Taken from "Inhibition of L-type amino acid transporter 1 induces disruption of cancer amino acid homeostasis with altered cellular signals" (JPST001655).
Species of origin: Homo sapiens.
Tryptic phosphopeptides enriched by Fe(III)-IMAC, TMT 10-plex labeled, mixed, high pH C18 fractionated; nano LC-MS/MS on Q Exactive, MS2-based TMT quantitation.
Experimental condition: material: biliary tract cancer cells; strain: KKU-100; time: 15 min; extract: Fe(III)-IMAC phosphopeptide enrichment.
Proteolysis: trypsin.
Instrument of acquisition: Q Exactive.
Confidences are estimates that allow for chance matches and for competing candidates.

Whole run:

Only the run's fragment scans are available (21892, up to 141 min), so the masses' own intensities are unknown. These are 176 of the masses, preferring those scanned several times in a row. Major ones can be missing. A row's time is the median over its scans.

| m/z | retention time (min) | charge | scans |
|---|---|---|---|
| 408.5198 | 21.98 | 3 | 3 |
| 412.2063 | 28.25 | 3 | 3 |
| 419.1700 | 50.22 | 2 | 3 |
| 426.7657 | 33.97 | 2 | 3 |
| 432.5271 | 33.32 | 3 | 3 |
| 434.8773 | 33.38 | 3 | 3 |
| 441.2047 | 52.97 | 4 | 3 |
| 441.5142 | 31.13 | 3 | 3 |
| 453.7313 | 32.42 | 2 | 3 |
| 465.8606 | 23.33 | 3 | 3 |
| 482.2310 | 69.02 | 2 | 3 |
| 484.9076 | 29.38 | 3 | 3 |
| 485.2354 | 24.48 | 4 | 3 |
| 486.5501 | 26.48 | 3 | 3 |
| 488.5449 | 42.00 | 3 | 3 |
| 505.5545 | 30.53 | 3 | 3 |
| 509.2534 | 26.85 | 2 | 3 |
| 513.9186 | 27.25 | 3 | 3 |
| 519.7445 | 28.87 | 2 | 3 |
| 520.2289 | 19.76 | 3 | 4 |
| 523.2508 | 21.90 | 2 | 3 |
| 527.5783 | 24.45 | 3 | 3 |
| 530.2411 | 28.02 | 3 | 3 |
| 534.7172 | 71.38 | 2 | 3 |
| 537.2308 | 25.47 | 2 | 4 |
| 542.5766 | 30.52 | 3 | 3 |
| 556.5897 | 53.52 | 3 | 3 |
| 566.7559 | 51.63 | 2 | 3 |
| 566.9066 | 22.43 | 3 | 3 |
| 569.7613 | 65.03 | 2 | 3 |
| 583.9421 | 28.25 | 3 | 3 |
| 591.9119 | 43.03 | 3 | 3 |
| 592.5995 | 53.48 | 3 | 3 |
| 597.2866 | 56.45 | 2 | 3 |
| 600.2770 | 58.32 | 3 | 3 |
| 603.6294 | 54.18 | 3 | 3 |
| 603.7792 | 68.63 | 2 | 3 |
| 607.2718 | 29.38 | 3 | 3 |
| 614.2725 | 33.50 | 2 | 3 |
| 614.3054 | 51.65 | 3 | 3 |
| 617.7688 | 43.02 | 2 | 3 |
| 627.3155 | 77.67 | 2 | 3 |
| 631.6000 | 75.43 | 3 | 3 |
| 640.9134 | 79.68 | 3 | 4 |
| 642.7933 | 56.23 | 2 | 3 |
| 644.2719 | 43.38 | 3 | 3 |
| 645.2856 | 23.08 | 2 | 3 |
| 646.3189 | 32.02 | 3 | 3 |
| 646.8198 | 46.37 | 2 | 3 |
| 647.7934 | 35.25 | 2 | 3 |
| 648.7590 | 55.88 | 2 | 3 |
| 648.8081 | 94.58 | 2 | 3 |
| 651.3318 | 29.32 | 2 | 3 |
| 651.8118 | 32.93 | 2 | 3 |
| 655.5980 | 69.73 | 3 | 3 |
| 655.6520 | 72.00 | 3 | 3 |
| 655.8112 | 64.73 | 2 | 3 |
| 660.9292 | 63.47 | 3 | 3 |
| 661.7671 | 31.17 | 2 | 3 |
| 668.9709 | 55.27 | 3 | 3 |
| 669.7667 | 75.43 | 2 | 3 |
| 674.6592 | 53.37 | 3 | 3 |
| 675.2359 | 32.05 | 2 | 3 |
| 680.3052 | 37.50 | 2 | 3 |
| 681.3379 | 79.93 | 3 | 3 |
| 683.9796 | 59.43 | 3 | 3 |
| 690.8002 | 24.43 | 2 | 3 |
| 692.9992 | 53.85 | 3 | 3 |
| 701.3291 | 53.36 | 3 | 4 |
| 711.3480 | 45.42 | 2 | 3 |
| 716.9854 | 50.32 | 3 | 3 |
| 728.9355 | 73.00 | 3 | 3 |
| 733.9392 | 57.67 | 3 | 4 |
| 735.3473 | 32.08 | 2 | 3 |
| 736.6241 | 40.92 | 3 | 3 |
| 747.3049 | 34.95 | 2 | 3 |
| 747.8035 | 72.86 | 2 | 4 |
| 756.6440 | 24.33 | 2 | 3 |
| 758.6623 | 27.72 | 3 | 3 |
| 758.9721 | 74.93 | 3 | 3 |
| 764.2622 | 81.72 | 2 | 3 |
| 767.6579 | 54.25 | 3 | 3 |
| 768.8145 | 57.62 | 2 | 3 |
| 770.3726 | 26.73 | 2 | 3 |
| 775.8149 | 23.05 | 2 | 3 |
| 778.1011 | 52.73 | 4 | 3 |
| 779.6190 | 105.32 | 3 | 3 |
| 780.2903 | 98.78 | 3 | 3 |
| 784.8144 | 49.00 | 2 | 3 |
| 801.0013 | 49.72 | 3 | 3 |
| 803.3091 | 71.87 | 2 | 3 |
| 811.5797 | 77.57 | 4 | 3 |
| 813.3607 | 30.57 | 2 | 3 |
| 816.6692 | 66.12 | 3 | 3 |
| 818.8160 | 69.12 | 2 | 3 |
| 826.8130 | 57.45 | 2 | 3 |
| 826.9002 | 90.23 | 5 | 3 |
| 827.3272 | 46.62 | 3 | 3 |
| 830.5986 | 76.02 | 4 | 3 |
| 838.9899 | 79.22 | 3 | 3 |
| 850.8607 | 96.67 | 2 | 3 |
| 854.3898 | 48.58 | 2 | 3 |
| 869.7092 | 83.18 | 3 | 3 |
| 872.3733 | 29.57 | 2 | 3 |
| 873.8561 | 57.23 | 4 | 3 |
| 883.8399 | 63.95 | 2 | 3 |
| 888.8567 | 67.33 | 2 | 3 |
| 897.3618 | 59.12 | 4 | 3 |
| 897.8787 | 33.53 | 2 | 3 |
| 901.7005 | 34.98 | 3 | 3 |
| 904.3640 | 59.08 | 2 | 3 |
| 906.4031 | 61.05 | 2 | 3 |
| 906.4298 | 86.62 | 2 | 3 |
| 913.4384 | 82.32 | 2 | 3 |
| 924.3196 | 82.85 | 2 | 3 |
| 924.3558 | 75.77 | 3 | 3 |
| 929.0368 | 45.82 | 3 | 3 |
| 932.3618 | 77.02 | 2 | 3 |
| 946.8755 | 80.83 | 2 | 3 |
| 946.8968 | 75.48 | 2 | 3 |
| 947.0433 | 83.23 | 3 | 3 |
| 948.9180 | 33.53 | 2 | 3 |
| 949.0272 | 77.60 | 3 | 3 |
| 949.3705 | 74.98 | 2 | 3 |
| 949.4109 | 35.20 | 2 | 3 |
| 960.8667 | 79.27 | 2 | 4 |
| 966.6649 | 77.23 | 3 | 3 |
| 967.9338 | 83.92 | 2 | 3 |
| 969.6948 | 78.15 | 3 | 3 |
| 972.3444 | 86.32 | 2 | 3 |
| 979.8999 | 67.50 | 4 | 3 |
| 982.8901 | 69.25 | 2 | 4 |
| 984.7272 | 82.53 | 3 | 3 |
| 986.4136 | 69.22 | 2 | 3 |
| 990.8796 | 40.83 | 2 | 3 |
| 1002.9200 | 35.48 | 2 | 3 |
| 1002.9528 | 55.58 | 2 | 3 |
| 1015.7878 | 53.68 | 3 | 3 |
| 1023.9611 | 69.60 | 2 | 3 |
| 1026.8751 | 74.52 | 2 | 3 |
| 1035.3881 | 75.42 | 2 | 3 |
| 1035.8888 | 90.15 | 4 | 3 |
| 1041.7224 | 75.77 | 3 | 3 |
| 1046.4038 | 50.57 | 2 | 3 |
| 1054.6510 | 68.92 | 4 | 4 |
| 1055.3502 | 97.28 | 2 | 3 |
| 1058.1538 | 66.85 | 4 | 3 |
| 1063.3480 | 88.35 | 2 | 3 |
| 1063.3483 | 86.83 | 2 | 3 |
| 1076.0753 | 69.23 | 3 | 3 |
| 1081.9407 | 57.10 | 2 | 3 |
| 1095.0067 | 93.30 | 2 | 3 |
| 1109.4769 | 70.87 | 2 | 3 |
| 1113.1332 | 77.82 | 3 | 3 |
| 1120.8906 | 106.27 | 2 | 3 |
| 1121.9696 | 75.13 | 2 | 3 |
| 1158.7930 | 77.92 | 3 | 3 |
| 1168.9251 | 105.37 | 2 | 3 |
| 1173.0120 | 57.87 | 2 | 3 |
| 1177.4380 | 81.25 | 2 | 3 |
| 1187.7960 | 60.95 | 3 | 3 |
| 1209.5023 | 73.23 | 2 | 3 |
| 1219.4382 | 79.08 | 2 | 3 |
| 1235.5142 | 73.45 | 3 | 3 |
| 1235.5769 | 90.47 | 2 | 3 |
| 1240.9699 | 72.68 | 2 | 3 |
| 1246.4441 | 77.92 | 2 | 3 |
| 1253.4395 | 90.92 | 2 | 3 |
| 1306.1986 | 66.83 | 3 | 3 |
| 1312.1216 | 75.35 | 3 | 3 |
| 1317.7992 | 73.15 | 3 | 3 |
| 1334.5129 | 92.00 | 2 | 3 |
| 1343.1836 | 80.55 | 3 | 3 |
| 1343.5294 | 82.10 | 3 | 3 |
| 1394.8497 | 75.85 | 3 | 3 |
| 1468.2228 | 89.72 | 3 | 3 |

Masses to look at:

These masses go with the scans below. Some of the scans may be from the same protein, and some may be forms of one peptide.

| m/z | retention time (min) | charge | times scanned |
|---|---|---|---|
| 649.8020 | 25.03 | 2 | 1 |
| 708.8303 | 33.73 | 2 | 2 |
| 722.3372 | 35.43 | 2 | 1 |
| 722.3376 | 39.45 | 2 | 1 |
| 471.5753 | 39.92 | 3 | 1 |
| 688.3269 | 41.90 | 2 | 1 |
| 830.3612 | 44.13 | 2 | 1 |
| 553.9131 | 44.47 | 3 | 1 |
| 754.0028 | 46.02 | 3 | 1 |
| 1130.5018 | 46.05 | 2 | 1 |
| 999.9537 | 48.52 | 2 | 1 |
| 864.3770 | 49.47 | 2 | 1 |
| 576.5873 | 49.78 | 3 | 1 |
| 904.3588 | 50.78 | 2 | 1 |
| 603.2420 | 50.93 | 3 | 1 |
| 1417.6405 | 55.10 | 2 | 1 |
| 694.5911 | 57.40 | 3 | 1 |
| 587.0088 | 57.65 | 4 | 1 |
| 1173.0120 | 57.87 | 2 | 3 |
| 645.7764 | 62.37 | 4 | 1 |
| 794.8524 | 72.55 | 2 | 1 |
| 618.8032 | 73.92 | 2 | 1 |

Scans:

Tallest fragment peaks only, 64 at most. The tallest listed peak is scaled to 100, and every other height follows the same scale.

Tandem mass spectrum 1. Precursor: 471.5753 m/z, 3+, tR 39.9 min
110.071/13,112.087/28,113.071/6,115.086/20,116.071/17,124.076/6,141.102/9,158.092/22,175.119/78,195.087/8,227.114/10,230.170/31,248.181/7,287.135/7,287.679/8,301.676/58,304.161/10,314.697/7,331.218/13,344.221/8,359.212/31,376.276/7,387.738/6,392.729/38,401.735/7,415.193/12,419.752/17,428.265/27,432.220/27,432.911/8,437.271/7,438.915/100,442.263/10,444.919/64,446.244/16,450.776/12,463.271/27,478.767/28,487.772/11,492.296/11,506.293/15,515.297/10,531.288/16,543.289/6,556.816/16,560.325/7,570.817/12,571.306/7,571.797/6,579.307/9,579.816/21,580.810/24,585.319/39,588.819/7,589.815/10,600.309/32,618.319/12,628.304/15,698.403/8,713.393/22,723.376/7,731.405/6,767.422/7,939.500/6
Top hit: (+229.16)-ESRIS(+79.97)VQER
Confidence: firm
Identified fragments:
175.119  y1
304.161  y2
432.220  y3
531.288  y4
359.212  b1
446.244  b2
301.676  b3²⁺
158.092  y1-NH3
287.135  y2-NH3
415.193  y3-NH3
600.309  y5-H3PO4
713.393  y6-H3PO4
478.767  y8-H3PO4²⁺
585.319  b3-NH3
698.403  b4-NH3
392.729  b5-H3PO4²⁺
442.263  b6-H3PO4²⁺
506.293  b7-H3PO4²⁺
570.817  b8-H3PO4²⁺
331.218  a1
438.915  p-H3PO4³⁺
112.087  R-NH3 immonium
230.170  intact tag

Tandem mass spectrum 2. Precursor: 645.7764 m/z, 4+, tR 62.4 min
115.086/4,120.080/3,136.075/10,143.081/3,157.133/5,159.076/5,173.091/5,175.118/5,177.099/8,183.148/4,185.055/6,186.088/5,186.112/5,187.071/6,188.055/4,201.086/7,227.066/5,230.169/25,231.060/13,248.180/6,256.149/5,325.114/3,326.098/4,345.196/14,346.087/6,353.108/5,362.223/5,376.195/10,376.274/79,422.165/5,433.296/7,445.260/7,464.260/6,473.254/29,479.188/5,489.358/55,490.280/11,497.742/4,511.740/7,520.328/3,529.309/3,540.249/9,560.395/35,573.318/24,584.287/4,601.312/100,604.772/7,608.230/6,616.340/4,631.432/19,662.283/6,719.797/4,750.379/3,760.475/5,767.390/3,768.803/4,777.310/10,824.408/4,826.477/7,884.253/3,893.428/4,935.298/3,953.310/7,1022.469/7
Top hit: (+229.16)-DQQPS(+79.97)GS(+79.97)EGEDDDAEAALK(+229.16)
Confidence: firm
Identified fragments:
376.274  y1
489.358  y2
560.395  y3
631.432  y4
760.475  y5
345.196  b1
473.254  b2
601.312  b3
584.287  b3-NH3
767.390  b5-H3PO4
824.408  b6-H3PO4
445.260  a2
573.318  a3
115.086  internal AA-CO
143.081  internal AA
159.076  internal EG-CO
173.091  internal AE-CO
187.071  internal EG
201.086  internal AE
231.060  internal DD
346.087  internal DDD
230.169  intact tag

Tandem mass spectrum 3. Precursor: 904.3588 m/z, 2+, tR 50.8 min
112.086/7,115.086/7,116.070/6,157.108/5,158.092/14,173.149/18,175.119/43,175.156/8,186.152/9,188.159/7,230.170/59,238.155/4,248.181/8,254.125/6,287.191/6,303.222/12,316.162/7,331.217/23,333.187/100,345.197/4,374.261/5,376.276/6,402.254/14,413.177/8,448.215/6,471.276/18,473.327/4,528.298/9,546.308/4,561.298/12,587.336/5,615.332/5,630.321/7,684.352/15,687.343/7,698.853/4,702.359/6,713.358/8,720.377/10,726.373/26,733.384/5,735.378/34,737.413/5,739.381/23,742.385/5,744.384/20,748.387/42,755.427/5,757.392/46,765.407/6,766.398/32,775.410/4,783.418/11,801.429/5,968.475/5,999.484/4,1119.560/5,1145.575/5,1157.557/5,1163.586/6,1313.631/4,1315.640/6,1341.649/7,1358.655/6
Top hit: (+229.16)-TASGS(+79.97)SVT(+79.97)S(+79.97)LDGTR
Confidence: tentative
Could also be: (+229.16)-TAS(+79.97)GSSVT(+79.97)S(+79.97)LDGTR, speculative; (+229.16)-TASGSS(+79.97)VT(+79.97)S(+79.97)LDGTR, speculative
The fragments leave the site open.
Identified fragments, taking the likeliest candidate:
175.119  y1
333.187  y3
448.215  y4
561.298  y5
331.217  b1
402.254  b2
546.308  b4
157.108  y1-H2O
158.092  y1-NH3
316.162  y3-NH3
630.321  y6-H3PO4
471.276  b3-H2O
528.298  b4-H2O
615.332  b5-H3PO4
702.359  b6-H3PO4
801.429  b7-H3PO4
303.222  a1
374.261  a2
112.086  R-NH3 immonium
230.170  intact tag

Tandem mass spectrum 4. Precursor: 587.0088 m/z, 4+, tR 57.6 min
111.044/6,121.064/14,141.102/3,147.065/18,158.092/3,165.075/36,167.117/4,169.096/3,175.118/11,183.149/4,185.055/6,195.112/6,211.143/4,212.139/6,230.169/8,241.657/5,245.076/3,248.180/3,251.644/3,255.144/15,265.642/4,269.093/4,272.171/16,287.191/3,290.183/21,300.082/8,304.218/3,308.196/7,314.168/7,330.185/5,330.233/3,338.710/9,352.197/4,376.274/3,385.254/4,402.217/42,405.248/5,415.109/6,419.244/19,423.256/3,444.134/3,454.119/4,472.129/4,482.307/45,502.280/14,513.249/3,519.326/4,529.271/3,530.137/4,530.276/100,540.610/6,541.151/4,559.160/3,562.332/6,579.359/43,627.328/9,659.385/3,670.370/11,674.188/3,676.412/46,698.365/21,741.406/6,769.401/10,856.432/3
Top hit: (+229.16)-GDQPAASGDS(+79.97)DDDEPPPLPR
Confidence: good
Could also be: (+229.16)-GDQPAAS(+79.97)GDSDDDEPPPLPR, speculative
The fragments leave the site open.
Identified fragments, taking the likeliest candidate:
175.118  y1
272.171  y2
385.254  y3
482.307  y4
241.657  y4²⁺
579.359  y5
290.183  y5²⁺
676.412  y6
338.710  y6²⁺
287.191  b1
402.217  b2
530.276  b3
627.328  b4
698.365  b5
769.401  b6
856.432  b7
158.092  y1-NH3
255.144  y2-NH3
562.332  y5-NH3
659.385  y6-NH3
513.249  b3-NH3
502.280  a3
670.370  a5
741.406  a6
141.102  internal PA-CO
167.117  internal PP-CO
169.096  internal PA
183.149  internal PL-CO
195.112  internal PP
211.143  internal PL
245.076  internal DE
308.196  internal PPL
405.248  internal PPPL
230.169  intact tag

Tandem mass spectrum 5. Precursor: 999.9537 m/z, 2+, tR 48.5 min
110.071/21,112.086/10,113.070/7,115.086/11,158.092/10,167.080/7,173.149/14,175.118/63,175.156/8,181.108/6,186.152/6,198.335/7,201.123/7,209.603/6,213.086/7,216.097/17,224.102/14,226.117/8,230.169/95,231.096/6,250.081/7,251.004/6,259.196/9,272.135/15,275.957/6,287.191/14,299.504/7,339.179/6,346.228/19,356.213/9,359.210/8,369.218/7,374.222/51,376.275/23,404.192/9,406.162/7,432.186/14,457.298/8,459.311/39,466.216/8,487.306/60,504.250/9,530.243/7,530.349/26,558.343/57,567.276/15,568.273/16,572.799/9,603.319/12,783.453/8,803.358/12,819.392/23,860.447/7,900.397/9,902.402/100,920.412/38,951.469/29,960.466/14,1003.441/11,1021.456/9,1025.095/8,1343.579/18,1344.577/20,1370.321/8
Top hit: (+229.16)-GSLAPQDS(+79.97)DSEVSQNR
Confidence: firm
Identified fragments:
175.118  y1
504.250  y4
603.319  y5
819.392  y7
287.191  b1
374.222  b2
487.306  b3
558.343  b4
783.453  b6
158.092  y1-NH3
272.135  y2-NH3
1003.441  y9-H3PO4
1343.579  y12-H3PO4
356.213  b2-H2O
259.196  a1
346.228  a2
459.311  a3
530.349  a4
112.086  R-NH3 immonium
230.169  intact tag
1344.577  y12-H3PO4 isotope

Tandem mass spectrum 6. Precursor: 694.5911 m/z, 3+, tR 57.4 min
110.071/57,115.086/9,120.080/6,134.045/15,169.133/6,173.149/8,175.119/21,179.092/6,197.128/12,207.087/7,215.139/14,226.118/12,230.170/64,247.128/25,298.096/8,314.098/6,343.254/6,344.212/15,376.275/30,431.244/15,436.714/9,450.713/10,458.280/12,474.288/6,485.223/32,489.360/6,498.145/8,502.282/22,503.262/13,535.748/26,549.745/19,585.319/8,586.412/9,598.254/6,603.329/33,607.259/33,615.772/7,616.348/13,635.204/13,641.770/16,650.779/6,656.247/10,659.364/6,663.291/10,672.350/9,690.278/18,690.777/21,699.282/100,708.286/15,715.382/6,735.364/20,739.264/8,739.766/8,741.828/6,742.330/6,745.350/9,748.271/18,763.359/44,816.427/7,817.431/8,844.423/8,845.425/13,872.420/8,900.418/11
Top hit: (+229.16)-NSATC(+57.02)HS(+79.97)EDS(+79.97)DLEID
Confidence: firm
Identified fragments:
134.045  y1
247.128  y2
344.212  b1
431.244  b2
502.282  b3
603.329  b4
763.359  b5
900.418  b6
450.713  b6²⁺
656.247  b9²⁺
585.319  b4-H2O
745.350  b5-H2O
485.223  b7-H3PO4²⁺
549.745  b8-H3PO4²⁺
607.259  b9-H3PO4²⁺
748.271  b11-H3PO4²⁺
474.288  a3
735.364  a5
872.420  a6
110.071  H immonium
230.170  intact tag

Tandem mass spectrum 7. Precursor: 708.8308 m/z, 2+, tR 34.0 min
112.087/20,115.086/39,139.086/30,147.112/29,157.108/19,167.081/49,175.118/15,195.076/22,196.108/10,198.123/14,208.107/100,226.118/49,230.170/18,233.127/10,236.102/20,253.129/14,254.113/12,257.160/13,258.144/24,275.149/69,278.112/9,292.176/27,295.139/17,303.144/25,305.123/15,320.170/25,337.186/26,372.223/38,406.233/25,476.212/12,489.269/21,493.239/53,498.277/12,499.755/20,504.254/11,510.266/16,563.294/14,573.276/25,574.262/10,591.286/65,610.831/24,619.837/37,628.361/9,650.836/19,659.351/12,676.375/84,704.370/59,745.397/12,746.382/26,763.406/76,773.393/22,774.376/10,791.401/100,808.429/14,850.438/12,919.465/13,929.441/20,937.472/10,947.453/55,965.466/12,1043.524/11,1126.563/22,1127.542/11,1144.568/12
Top hit: unassigned

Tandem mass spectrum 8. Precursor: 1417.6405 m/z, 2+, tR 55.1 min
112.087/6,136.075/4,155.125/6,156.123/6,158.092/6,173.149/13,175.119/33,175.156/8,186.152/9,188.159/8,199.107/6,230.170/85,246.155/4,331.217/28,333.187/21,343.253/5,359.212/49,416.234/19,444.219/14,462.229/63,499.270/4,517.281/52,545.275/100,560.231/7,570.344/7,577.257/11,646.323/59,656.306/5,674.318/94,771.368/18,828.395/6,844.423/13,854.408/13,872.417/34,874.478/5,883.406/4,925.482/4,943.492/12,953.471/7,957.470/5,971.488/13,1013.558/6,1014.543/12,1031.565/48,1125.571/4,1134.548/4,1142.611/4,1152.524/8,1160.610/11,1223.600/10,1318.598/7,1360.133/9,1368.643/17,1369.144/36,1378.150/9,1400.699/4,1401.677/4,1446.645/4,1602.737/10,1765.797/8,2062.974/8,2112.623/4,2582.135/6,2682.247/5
Top hit: (+229.16)-EGEEPTVYS(+79.97)DEEEPK(+229.16)DESAR
Confidence: firm
Identified fragments:
175.119  y1
246.155  y2
333.187  y3
462.229  y4
577.257  y5
1031.565  y7
1160.610  y8
359.212  b1
416.234  b2
545.275  b3
674.318  b4
771.368  b5
872.417  b6
971.488  b7
1134.548  b8
158.092  y1-NH3
444.219  y4-H2O
560.231  y5-NH3
1013.558  y7-H2O
1014.543  y7-NH3
1401.677  y10-NH3
1602.737  y12-H3PO4
1765.797  y13-H3PO4
883.406  y13-H3PO4²⁺
2062.974  y16-H3PO4
656.306  b4-H2O
854.408  b6-H2O
953.471  b7-H2O
1318.598  b10-H3PO4
331.217  a1
517.281  a3
646.323  a4
844.423  a6
943.492  a7
1368.643  p-H3PO4²⁺
199.107  internal PT
570.344  internal PK(+229.16)D
112.087  R-NH3 immonium
136.075  Y immonium
230.170  intact tag
1369.144  p-H3PO4²⁺ isotope

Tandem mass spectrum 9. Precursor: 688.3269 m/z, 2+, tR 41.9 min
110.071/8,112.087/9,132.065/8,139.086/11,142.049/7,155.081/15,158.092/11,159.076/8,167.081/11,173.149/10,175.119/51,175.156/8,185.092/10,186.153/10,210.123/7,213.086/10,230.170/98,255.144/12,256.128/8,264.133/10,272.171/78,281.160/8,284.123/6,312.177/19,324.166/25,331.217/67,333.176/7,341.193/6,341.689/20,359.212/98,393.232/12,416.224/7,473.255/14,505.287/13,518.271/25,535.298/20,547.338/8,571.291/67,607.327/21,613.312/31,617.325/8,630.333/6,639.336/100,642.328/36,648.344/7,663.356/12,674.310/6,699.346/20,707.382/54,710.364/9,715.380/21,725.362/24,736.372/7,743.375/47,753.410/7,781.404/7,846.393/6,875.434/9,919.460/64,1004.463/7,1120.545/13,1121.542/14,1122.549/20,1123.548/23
Top hit: (+229.16)-EPDATPPS(+79.97)PR
Confidence: firm
Identified fragments:
175.119  y1
272.171  y2
359.212  b1
571.291  b3
642.328  b4
743.375  b5
158.092  y1-NH3
255.144  y2-NH3
341.193  y3-H3PO4
535.298  y5-H3PO4
707.382  y7-H3PO4
725.362  b5-H2O
331.217  a1
715.380  a5
639.336  p-H3PO4²⁺
185.092  internal PD-CO
213.086  internal PD
284.123  internal PDA
112.087  R-NH3 immonium
230.170  intact tag

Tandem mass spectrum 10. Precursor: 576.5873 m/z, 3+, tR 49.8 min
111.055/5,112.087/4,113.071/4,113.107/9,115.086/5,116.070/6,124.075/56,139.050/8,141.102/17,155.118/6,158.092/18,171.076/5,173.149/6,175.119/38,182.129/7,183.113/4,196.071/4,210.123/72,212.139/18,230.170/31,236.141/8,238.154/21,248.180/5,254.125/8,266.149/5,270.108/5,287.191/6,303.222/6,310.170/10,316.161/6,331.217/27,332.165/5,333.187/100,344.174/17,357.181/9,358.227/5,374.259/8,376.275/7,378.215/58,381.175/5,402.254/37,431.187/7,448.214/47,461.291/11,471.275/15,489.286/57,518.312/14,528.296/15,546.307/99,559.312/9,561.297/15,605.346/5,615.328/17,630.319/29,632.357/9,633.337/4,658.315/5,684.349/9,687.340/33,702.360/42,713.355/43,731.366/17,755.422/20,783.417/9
Top hit: (+229.16)-TASGSS(+79.97)VTS(+79.97)LDGTR
Confidence: fair
Could also be: (+229.16)-TASGSS(+79.97)VT(+79.97)SLDGTR, speculative; (+229.16)-TASGS(+79.97)SVTS(+79.97)LDGTR, speculative
The fragments leave the site open.
Identified fragments, taking the likeliest candidate:
175.119  y1
333.187  y3
448.214  y4
561.297  y5
331.217  b1
402.254  b2
489.286  b3
546.307  b4
633.337  b5
158.092  y1-NH3
316.161  y3-NH3
431.187  y4-NH3
630.319  y6-H3PO4
731.366  y7-H3PO4
471.275  b3-H2O
528.296  b4-H2O
615.328  b5-H2O
702.360  b6-H3PO4
303.222  a1
374.259  a2
461.291  a3
518.312  a4
605.346  a5
112.087  R-NH3 immonium
230.170  intact tag

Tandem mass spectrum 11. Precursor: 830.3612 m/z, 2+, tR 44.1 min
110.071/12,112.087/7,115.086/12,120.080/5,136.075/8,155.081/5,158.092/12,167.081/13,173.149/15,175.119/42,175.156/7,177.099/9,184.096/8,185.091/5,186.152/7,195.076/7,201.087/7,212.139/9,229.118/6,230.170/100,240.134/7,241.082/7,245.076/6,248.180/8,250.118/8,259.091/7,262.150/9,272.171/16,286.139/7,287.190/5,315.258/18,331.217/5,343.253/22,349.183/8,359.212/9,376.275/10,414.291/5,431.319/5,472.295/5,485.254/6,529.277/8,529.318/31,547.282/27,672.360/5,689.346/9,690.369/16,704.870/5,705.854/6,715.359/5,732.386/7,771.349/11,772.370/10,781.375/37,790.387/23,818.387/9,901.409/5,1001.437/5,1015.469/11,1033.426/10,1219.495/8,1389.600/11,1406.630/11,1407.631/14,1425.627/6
Top hit: (+229.16)-LADC(+57.02)EQS(+79.97)PTSSR
Confidence: good
Identified fragments:
175.119  y1
262.150  y2
349.183  y3
547.282  y5
343.253  b1
414.291  b2
529.318  b3
689.346  b4
818.387  b5
158.092  y1-NH3
529.277  y5-H2O
1033.426  y9-H3PO4
1219.495  y11-H3PO4
1015.469  b7-H3PO4
315.258  a1
781.375  p-H3PO4²⁺
286.139  internal PTS
112.087  R-NH3 immonium
230.170  intact tag

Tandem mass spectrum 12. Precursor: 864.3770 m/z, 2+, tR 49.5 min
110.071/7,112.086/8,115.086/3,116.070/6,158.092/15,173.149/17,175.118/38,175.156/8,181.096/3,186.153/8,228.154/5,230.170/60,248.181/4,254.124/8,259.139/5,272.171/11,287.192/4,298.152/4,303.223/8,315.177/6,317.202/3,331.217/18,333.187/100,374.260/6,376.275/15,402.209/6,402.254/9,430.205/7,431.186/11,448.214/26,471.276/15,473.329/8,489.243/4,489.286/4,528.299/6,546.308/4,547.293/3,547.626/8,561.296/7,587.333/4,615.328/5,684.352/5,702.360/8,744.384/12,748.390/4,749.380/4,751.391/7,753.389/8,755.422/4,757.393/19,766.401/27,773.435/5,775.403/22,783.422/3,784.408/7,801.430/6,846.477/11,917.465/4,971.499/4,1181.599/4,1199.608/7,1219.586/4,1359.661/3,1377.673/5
Top hit: (+229.16)-TASGS(+79.97)SVTS(+79.97)LDGTR
Confidence: tentative
Could also be: (+229.16)-TASGS(+79.97)SVT(+79.97)SLDGTR, tentative
The fragments leave the site open.
Identified fragments, taking the likeliest candidate:
175.118  y1
333.187  y3
448.214  y4
561.296  y5
331.217  b1
402.254  b2
489.286  b3
546.308  b4
158.092  y1-NH3
259.139  y2-NH3
315.177  y3-H2O
430.205  y4-H2O
431.186  y4-NH3
917.465  y9-H3PO4
471.276  b3-H2O
528.299  b4-H2O
615.328  b5-H3PO4
702.360  b6-H3PO4
801.430  b7-H3PO4
303.223  a1
374.260  a2
112.086  R-NH3 immonium
230.170  intact tag

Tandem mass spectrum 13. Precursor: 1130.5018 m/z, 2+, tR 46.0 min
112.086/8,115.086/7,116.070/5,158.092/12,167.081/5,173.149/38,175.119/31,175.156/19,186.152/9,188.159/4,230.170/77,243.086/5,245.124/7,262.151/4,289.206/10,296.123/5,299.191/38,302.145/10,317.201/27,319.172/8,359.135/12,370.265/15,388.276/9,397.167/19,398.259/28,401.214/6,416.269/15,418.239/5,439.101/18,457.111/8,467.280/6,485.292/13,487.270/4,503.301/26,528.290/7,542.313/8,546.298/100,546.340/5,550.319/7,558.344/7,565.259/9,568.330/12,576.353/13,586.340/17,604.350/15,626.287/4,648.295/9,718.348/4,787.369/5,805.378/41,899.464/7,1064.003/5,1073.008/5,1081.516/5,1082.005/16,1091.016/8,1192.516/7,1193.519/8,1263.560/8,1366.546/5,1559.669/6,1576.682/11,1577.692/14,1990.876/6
Top hit: (+229.16)-SVST(+79.97)PSEAGSQDSGDGAVGSR
Confidence: tentative
Could also be: (+229.16)-SVSTPS(+79.97)EAGSQDSGDGAVGSR, speculative; (+229.16)-S(+79.97)VSTPSEAGSQDSGDGAVGSR, speculative
The fragments leave the site open.
Identified fragments, taking the likeliest candidate:
175.119  y1
262.151  y2
319.172  y3
418.239  y4
546.298  y6
718.348  y8
805.378  y9
1192.516  y13
1263.560  y14
1576.682  y17
317.201  b1
416.269  b2
503.301  b3
158.092  y1-NH3
245.124  y2-NH3
302.145  y3-NH3
401.214  y4-NH3
528.290  y6-H2O
787.369  y9-H2O
398.259  b2-H2O
485.292  b3-H2O
586.340  b4-H3PO4
899.464  b7-H3PO4
289.206  a1
388.276  a2
1081.516  p-H3PO4²⁺
112.086  R-NH3 immonium
230.170  intact tag
1193.519  y13 isotope
1577.692  y17 isotope

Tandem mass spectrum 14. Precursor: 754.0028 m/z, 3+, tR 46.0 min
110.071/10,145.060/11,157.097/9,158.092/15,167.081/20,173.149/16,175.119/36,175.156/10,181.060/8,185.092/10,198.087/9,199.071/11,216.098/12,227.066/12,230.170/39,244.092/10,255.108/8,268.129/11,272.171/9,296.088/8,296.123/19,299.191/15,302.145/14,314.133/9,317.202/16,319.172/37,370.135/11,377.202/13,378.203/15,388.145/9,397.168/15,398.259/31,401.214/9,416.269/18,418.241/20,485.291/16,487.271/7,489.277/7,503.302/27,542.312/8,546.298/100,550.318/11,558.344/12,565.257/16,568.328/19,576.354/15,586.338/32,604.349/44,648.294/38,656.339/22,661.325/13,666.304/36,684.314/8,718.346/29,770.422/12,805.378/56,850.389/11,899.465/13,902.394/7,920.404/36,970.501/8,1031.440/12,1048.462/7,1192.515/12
Top hit: (+229.16)-SVST(+79.97)PSEAGSQDSGDGAVGSR
Confidence: fair
Could also be: (+229.16)-SVSTPS(+79.97)EAGSQDSGDGAVGSR, speculative
The fragments leave the site open.
Identified fragments, taking the likeliest candidate:
175.119  y1
319.172  y3
418.241  y4
489.277  y5
546.298  y6
661.325  y7
718.346  y8
805.378  y9
920.404  y10
1048.462  y11
1192.515  y13
317.202  b1
416.269  b2
503.302  b3
684.314  b4
158.092  y1-NH3
302.145  y3-NH3
401.214  y4-NH3
902.394  y10-H2O
1031.440  y11-NH3
398.259  b2-H2O
485.291  b3-H2O
586.338  b4-H3PO4
666.304  b4-H2O
770.422  b6-H3PO4
850.389  b6-H2O
899.465  b7-H3PO4
970.501  b8-H3PO4
145.060  internal GS
157.097  internal VG
167.081  internal PS-H2O
185.092  internal PS
198.087  internal SQ-H2O
216.098  internal SQ
244.092  internal QD
296.123  internal PSE-H2O
314.133  internal PSE
388.145  internal GSQD
230.170  intact tag

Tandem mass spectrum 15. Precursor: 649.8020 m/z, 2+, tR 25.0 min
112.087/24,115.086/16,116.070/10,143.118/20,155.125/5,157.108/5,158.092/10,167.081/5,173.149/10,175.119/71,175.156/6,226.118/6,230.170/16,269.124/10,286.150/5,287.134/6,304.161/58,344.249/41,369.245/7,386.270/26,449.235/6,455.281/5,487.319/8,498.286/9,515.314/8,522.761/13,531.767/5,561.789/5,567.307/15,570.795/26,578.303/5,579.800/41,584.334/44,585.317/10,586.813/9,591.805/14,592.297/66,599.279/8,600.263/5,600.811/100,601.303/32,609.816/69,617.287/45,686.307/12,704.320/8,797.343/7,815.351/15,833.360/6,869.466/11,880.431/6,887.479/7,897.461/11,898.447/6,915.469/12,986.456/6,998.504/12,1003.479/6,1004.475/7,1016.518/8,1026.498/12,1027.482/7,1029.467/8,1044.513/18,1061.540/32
Top hit: (+229.16)-RES(+79.97)PSEER
Confidence: firm
Identified fragments:
175.119  y1
304.161  y2
617.287  y5
386.270  b1
515.314  b2
157.108  y1-H2O
158.092  y1-NH3
286.150  y2-H2O
287.134  y2-NH3
599.279  y5-H2O
600.263  y5-NH3
686.307  y6-H3PO4
815.351  y7-H3PO4
498.286  b2-NH3
584.334  b3-H3PO4
897.461  b6-H3PO4
449.235  b6-H3PO4²⁺
1026.498  b7-H3PO4
487.319  a2
600.811  p-H3PO4²⁺
112.087  R-NH3 immonium
230.170  intact tag

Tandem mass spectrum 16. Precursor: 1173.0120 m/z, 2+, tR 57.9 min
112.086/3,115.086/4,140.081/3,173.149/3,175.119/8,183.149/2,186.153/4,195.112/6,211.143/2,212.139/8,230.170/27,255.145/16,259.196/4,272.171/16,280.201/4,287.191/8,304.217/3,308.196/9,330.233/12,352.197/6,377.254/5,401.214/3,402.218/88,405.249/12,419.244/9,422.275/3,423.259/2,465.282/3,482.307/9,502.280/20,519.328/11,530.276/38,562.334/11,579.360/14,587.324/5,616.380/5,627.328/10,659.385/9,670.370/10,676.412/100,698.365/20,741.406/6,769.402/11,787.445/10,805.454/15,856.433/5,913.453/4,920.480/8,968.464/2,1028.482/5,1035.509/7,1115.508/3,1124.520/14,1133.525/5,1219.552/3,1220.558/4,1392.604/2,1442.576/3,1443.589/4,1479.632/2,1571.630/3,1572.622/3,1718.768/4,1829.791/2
Same neutral mass as scan 4, at another charge and at about the same time. The peaks in common include that scan's b5, b6, b7, y1, y2, y4, y5 and y6.
Top hit: (+229.16)-GDQPAASGDS(+79.97)DDDEPPPLPR
Confidence: firm
Identified fragments:
175.119  y1
272.171  y2
482.307  y4
579.360  y5
676.412  y6
805.454  y7
920.480  y8
1035.509  y9
287.191  b1
402.218  b2
530.276  b3
627.328  b4
698.365  b5
769.402  b6
856.433  b7
913.453  b8
1028.482  b9
255.145  y2-NH3
465.282  y4-NH3
562.334  y5-NH3
659.385  y6-NH3
787.445  y7-H2O
1219.552  y11-H3PO4
1442.576  b13-H3PO4
1571.630  b14-H3PO4
259.196  a1
502.280  a3
670.370  a5
741.406  a6
183.149  internal PL-CO
195.112  internal PP
211.143  internal PL
308.196  internal PPL
405.249  internal PPPL
112.086  R-NH3 immonium
230.170  intact tag
1443.589  b13-H3PO4 isotope
1572.622  b14-H3PO4 isotope

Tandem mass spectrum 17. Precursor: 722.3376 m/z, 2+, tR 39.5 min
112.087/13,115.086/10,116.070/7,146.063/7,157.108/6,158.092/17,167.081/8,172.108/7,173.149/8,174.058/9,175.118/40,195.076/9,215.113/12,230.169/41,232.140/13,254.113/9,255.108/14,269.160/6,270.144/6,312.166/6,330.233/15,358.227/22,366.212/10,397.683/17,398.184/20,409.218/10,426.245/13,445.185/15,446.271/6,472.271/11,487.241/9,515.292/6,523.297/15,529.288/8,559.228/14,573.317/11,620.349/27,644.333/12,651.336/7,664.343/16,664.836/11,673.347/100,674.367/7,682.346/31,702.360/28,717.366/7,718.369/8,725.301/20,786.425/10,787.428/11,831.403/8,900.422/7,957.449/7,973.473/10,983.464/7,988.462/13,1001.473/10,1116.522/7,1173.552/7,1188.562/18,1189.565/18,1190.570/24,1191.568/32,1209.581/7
Top hit: (+229.16)-QNTEES(+79.97)TIGR
Confidence: good
Identified fragments:
175.118  y1
232.140  y2
446.271  y4
358.227  b1
472.271  b2
573.317  b3
702.360  b4
831.403  b5
157.108  y1-H2O
158.092  y1-NH3
215.113  y2-NH3
515.292  y5-H3PO4
644.333  y6-H3PO4
988.462  y9-H3PO4
900.422  b6-H3PO4
1001.473  b7-H3PO4
330.233  a1
674.367  a4
673.347  p-H3PO4²⁺
112.087  R-NH3 immonium
230.169  intact tag

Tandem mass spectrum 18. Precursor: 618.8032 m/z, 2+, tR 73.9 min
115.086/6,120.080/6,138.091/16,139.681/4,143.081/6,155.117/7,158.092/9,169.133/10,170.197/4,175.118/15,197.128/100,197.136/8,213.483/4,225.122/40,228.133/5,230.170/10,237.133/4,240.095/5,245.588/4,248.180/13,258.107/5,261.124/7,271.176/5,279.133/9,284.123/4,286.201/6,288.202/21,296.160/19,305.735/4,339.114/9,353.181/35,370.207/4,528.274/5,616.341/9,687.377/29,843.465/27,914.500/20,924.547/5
Top hit: (+42.01)-S(+79.97)IAGVAAQEIR
Confidence: firm
Identified fragments:
175.118  y1
288.202  y2
616.341  y5
687.377  y6
843.465  y8
914.500  y9
158.092  y1-NH3
271.176  y2-NH3
528.274  y4-NH3
225.122  b2-H3PO4
296.160  b3-H3PO4
353.181  b4-H3PO4
115.086  internal AA-CO
143.081  internal AA
228.133  internal AGV
240.095  internal QE-H2O
258.107  internal QE
370.207  internal VAAQ

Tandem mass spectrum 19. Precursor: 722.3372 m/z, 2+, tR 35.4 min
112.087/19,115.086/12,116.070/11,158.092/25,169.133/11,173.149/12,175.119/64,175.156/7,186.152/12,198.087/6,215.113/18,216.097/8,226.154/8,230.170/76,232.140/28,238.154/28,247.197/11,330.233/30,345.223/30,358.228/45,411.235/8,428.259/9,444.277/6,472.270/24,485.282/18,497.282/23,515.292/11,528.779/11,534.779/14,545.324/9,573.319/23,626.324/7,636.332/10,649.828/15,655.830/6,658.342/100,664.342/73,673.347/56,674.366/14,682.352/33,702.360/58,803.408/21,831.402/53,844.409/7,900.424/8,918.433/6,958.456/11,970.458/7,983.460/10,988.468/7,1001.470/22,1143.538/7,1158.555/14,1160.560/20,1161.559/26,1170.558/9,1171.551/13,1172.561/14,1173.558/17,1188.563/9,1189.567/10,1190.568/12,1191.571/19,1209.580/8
The same precursor as scan 17, but 4 min earlier. A modification may sit on another residue here, which would move the fragments between the two sites. The peaks in common include that scan's b1, b2, b3, b4, b5, y1 and y2.
Top hit: (+229.16)-QNTEEST(+79.97)IGR
Confidence: firm
Identified fragments:
175.119  y1
232.140  y2
345.223  y3
358.228  b1
472.270  b2
573.319  b3
702.360  b4
831.402  b5
918.433  b6
158.092  y1-NH3
215.113  y2-NH3
428.259  y4-H3PO4
515.292  y5-H3PO4
988.468  y9-H3PO4
900.424  b6-H2O
1001.470  b7-H3PO4
330.233  a1
444.277  a2
545.324  a3
674.366  a4
803.408  a5
673.347  p-H3PO4²⁺
198.087  internal NT-H2O
216.097  internal NT
112.087  R-NH3 immonium
230.170  intact tag

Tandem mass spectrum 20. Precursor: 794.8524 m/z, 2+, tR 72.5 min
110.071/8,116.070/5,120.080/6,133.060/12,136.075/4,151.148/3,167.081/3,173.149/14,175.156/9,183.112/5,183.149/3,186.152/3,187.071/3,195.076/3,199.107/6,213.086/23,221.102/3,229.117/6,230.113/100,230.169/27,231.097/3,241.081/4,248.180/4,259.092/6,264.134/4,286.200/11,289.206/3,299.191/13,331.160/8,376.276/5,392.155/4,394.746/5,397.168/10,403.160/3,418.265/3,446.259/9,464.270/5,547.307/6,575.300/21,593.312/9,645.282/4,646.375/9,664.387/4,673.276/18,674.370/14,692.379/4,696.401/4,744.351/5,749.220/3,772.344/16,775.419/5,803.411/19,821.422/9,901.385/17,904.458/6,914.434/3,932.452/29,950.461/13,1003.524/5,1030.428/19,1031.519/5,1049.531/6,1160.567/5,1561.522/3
Top hit: (+229.16)-S(+79.97)FEVEEVETPN
Confidence: firm
Identified fragments:
133.060  y1
230.113  y2
331.160  y3
397.168  b1
673.276  b3
772.344  b4
901.385  b5
1030.428  b6
213.086  y2-NH3
446.259  b2-H3PO4
575.300  b3-H3PO4
674.370  b4-H3PO4
803.411  b5-H3PO4
932.452  b6-H3PO4
1031.519  b7-H3PO4
1160.567  b8-H3PO4
645.282  a3
744.351  a4
199.107  internal TP
229.117  internal EV
231.097  internal ET
241.081  internal EE-H2O
259.092  internal EE
120.080  F immonium
230.169  intact tag

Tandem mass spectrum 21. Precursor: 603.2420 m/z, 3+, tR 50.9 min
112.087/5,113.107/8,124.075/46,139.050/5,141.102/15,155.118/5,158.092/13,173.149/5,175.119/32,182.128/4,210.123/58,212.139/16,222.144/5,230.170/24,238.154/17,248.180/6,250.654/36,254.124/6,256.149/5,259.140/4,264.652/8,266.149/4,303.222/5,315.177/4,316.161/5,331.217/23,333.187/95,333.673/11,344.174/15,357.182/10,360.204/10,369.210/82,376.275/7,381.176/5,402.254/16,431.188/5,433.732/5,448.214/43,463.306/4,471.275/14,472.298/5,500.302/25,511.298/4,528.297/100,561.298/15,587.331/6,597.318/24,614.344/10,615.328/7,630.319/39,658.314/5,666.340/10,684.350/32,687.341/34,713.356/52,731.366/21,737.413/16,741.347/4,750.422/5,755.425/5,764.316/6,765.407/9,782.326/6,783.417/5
Top hit: (+229.16)-TAS(+79.97)GSS(+79.97)VTS(+79.97)LDGTR
Confidence: good
Identified fragments:
175.119  y1
333.187  y3
448.214  y4
561.298  y5
331.217  b1
402.254  b2
158.092  y1-NH3
259.140  y2-NH3
315.177  y3-H2O
316.161  y3-NH3
431.188  y4-NH3
630.319  y6-H3PO4
731.366  y7-H3PO4
471.275  b3-H3PO4
528.297  b4-H3PO4
615.328  b5-H3PO4
782.326  b6-H3PO4
303.222  a1
112.087  R-NH3 immonium
230.170  intact tag

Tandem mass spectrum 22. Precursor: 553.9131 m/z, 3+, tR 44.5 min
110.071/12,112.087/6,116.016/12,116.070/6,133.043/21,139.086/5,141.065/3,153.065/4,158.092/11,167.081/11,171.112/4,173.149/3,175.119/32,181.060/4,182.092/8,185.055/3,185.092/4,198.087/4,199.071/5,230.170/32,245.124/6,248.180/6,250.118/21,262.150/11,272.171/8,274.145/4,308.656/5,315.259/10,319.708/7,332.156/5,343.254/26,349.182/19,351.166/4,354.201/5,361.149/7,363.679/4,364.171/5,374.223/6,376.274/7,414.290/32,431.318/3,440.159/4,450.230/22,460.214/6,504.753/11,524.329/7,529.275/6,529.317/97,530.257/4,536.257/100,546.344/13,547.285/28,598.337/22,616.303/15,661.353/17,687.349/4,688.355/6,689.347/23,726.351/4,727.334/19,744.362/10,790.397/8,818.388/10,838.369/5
The same neutral mass as scan 11, in a different charge state and at about the same time. Shared peaks include scan 11's b2, b3, b4, b5, y1, y2, y3 and y5.
Top hit: (+229.16)-LADC(+57.02)EQS(+79.97)PTSSR
Confidence: firm
Identified fragments:
175.119  y1
262.150  y2
349.182  y3
450.230  y4
547.285  y5
274.145  y5²⁺
343.254  b1
414.290  b2
529.317  b3
689.347  b4
818.388  b5
158.092  y1-NH3
245.124  y2-NH3
332.156  y3-NH3
529.275  y5-H2O
530.257  y5-NH3
616.303  y6-H3PO4
308.656  y6-H3PO4²⁺
744.362  y7-H3PO4
315.259  a1
661.353  a4
790.397  a5
112.087  R-NH3 immonium
133.043  C(cam) immonium
230.170  intact tag

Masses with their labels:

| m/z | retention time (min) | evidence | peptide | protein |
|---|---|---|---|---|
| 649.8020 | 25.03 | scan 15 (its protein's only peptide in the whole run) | (+229.16)-RES(+79.97)PSEER | MIDEAS (rests on one peptide) |
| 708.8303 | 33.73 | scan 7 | no label | - |
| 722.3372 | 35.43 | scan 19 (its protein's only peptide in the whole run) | (+229.16)-QNTEEST(+79.97)IGR | SLC39A10 (rests on one peptide) |
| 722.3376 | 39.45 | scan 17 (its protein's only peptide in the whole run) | (+229.16)-QNTEES(+79.97)TIGR | SLC39A10 (rests on one peptide) |
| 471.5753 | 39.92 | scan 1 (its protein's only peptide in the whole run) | (+229.16)-ESRIS(+79.97)VQER | CD40 (rests on one peptide) |
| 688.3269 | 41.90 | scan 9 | (+229.16)-EPDATPPS(+79.97)PR | ERCC5 |
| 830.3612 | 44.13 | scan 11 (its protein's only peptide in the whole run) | (+229.16)-LADC(+57.02)EQS(+79.97)PTSSR | CELSR1 (rests on one peptide) |
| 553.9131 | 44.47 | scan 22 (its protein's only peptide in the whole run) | (+229.16)-LADC(+57.02)EQS(+79.97)PTSSR | CELSR1 (rests on one peptide) |
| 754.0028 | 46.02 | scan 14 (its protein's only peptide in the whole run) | (+229.16)-SVST(+79.97)PSEAGSQDSGDGAVGSR (site uncertain) | DYNC1I2 (or a close relative) (rests on one peptide) |
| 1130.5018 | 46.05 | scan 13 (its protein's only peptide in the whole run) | (+229.16)-SVST(+79.97)PSEAGSQDSGDGAVGSR (site uncertain) | DYNC1I2 (or a close relative) (rests on one peptide) |
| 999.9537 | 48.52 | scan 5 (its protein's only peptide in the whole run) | (+229.16)-GSLAPQDS(+79.97)DSEVSQNR | PTPN3 (rests on one peptide) |
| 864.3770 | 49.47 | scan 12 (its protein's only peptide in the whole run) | (+229.16)-TASGS(+79.97)SVTS(+79.97)LDGTR (site uncertain) | NDRG1 (rests on one peptide) |
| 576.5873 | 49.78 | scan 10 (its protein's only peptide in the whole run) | (+229.16)-TASGSS(+79.97)VTS(+79.97)LDGTR (site uncertain) | NDRG1 (rests on one peptide) |
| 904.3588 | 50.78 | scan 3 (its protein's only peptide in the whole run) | (+229.16)-TASGS(+79.97)SVT(+79.97)S(+79.97)LDGTR (site uncertain) | NDRG1 (rests on one peptide) |
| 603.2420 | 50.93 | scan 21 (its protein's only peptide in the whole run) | (+229.16)-TAS(+79.97)GSS(+79.97)VTS(+79.97)LDGTR | NDRG1 (rests on one peptide) |
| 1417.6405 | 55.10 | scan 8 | (+229.16)-EGEEPTVYS(+79.97)DEEEPK(+229.16)DESAR | PGRMC1 |
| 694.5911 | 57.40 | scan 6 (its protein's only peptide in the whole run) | (+229.16)-NSATC(+57.02)HS(+79.97)EDS(+79.97)DLEID | PDCL (rests on one peptide) |
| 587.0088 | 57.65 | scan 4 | (+229.16)-GDQPAASGDS(+79.97)DDDEPPPLPR (site uncertain) | PGRMC1 |
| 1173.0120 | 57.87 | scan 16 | (+229.16)-GDQPAASGDS(+79.97)DDDEPPPLPR | PGRMC1 |
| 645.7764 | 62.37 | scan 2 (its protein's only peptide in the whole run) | (+229.16)-DQQPS(+79.97)GS(+79.97)EGEDDDAEAALK(+229.16) | THUMPD1 (rests on one peptide) |
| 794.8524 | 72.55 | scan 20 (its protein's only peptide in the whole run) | (+229.16)-S(+79.97)FEVEEVETPN | SEPTIN9 (rests on one peptide) |
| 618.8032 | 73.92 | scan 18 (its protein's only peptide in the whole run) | (+42.01)-S(+79.97)IAGVAAQEIR | ERRFI1 (rests on one peptide) |

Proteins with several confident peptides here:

- Scans 4, 8 and 16: 2 peptides of Membrane-associated progesterone receptor component 1 (PGRMC1, O00264). These scans cover residues 48-67 and 173-192 of its 195 residues.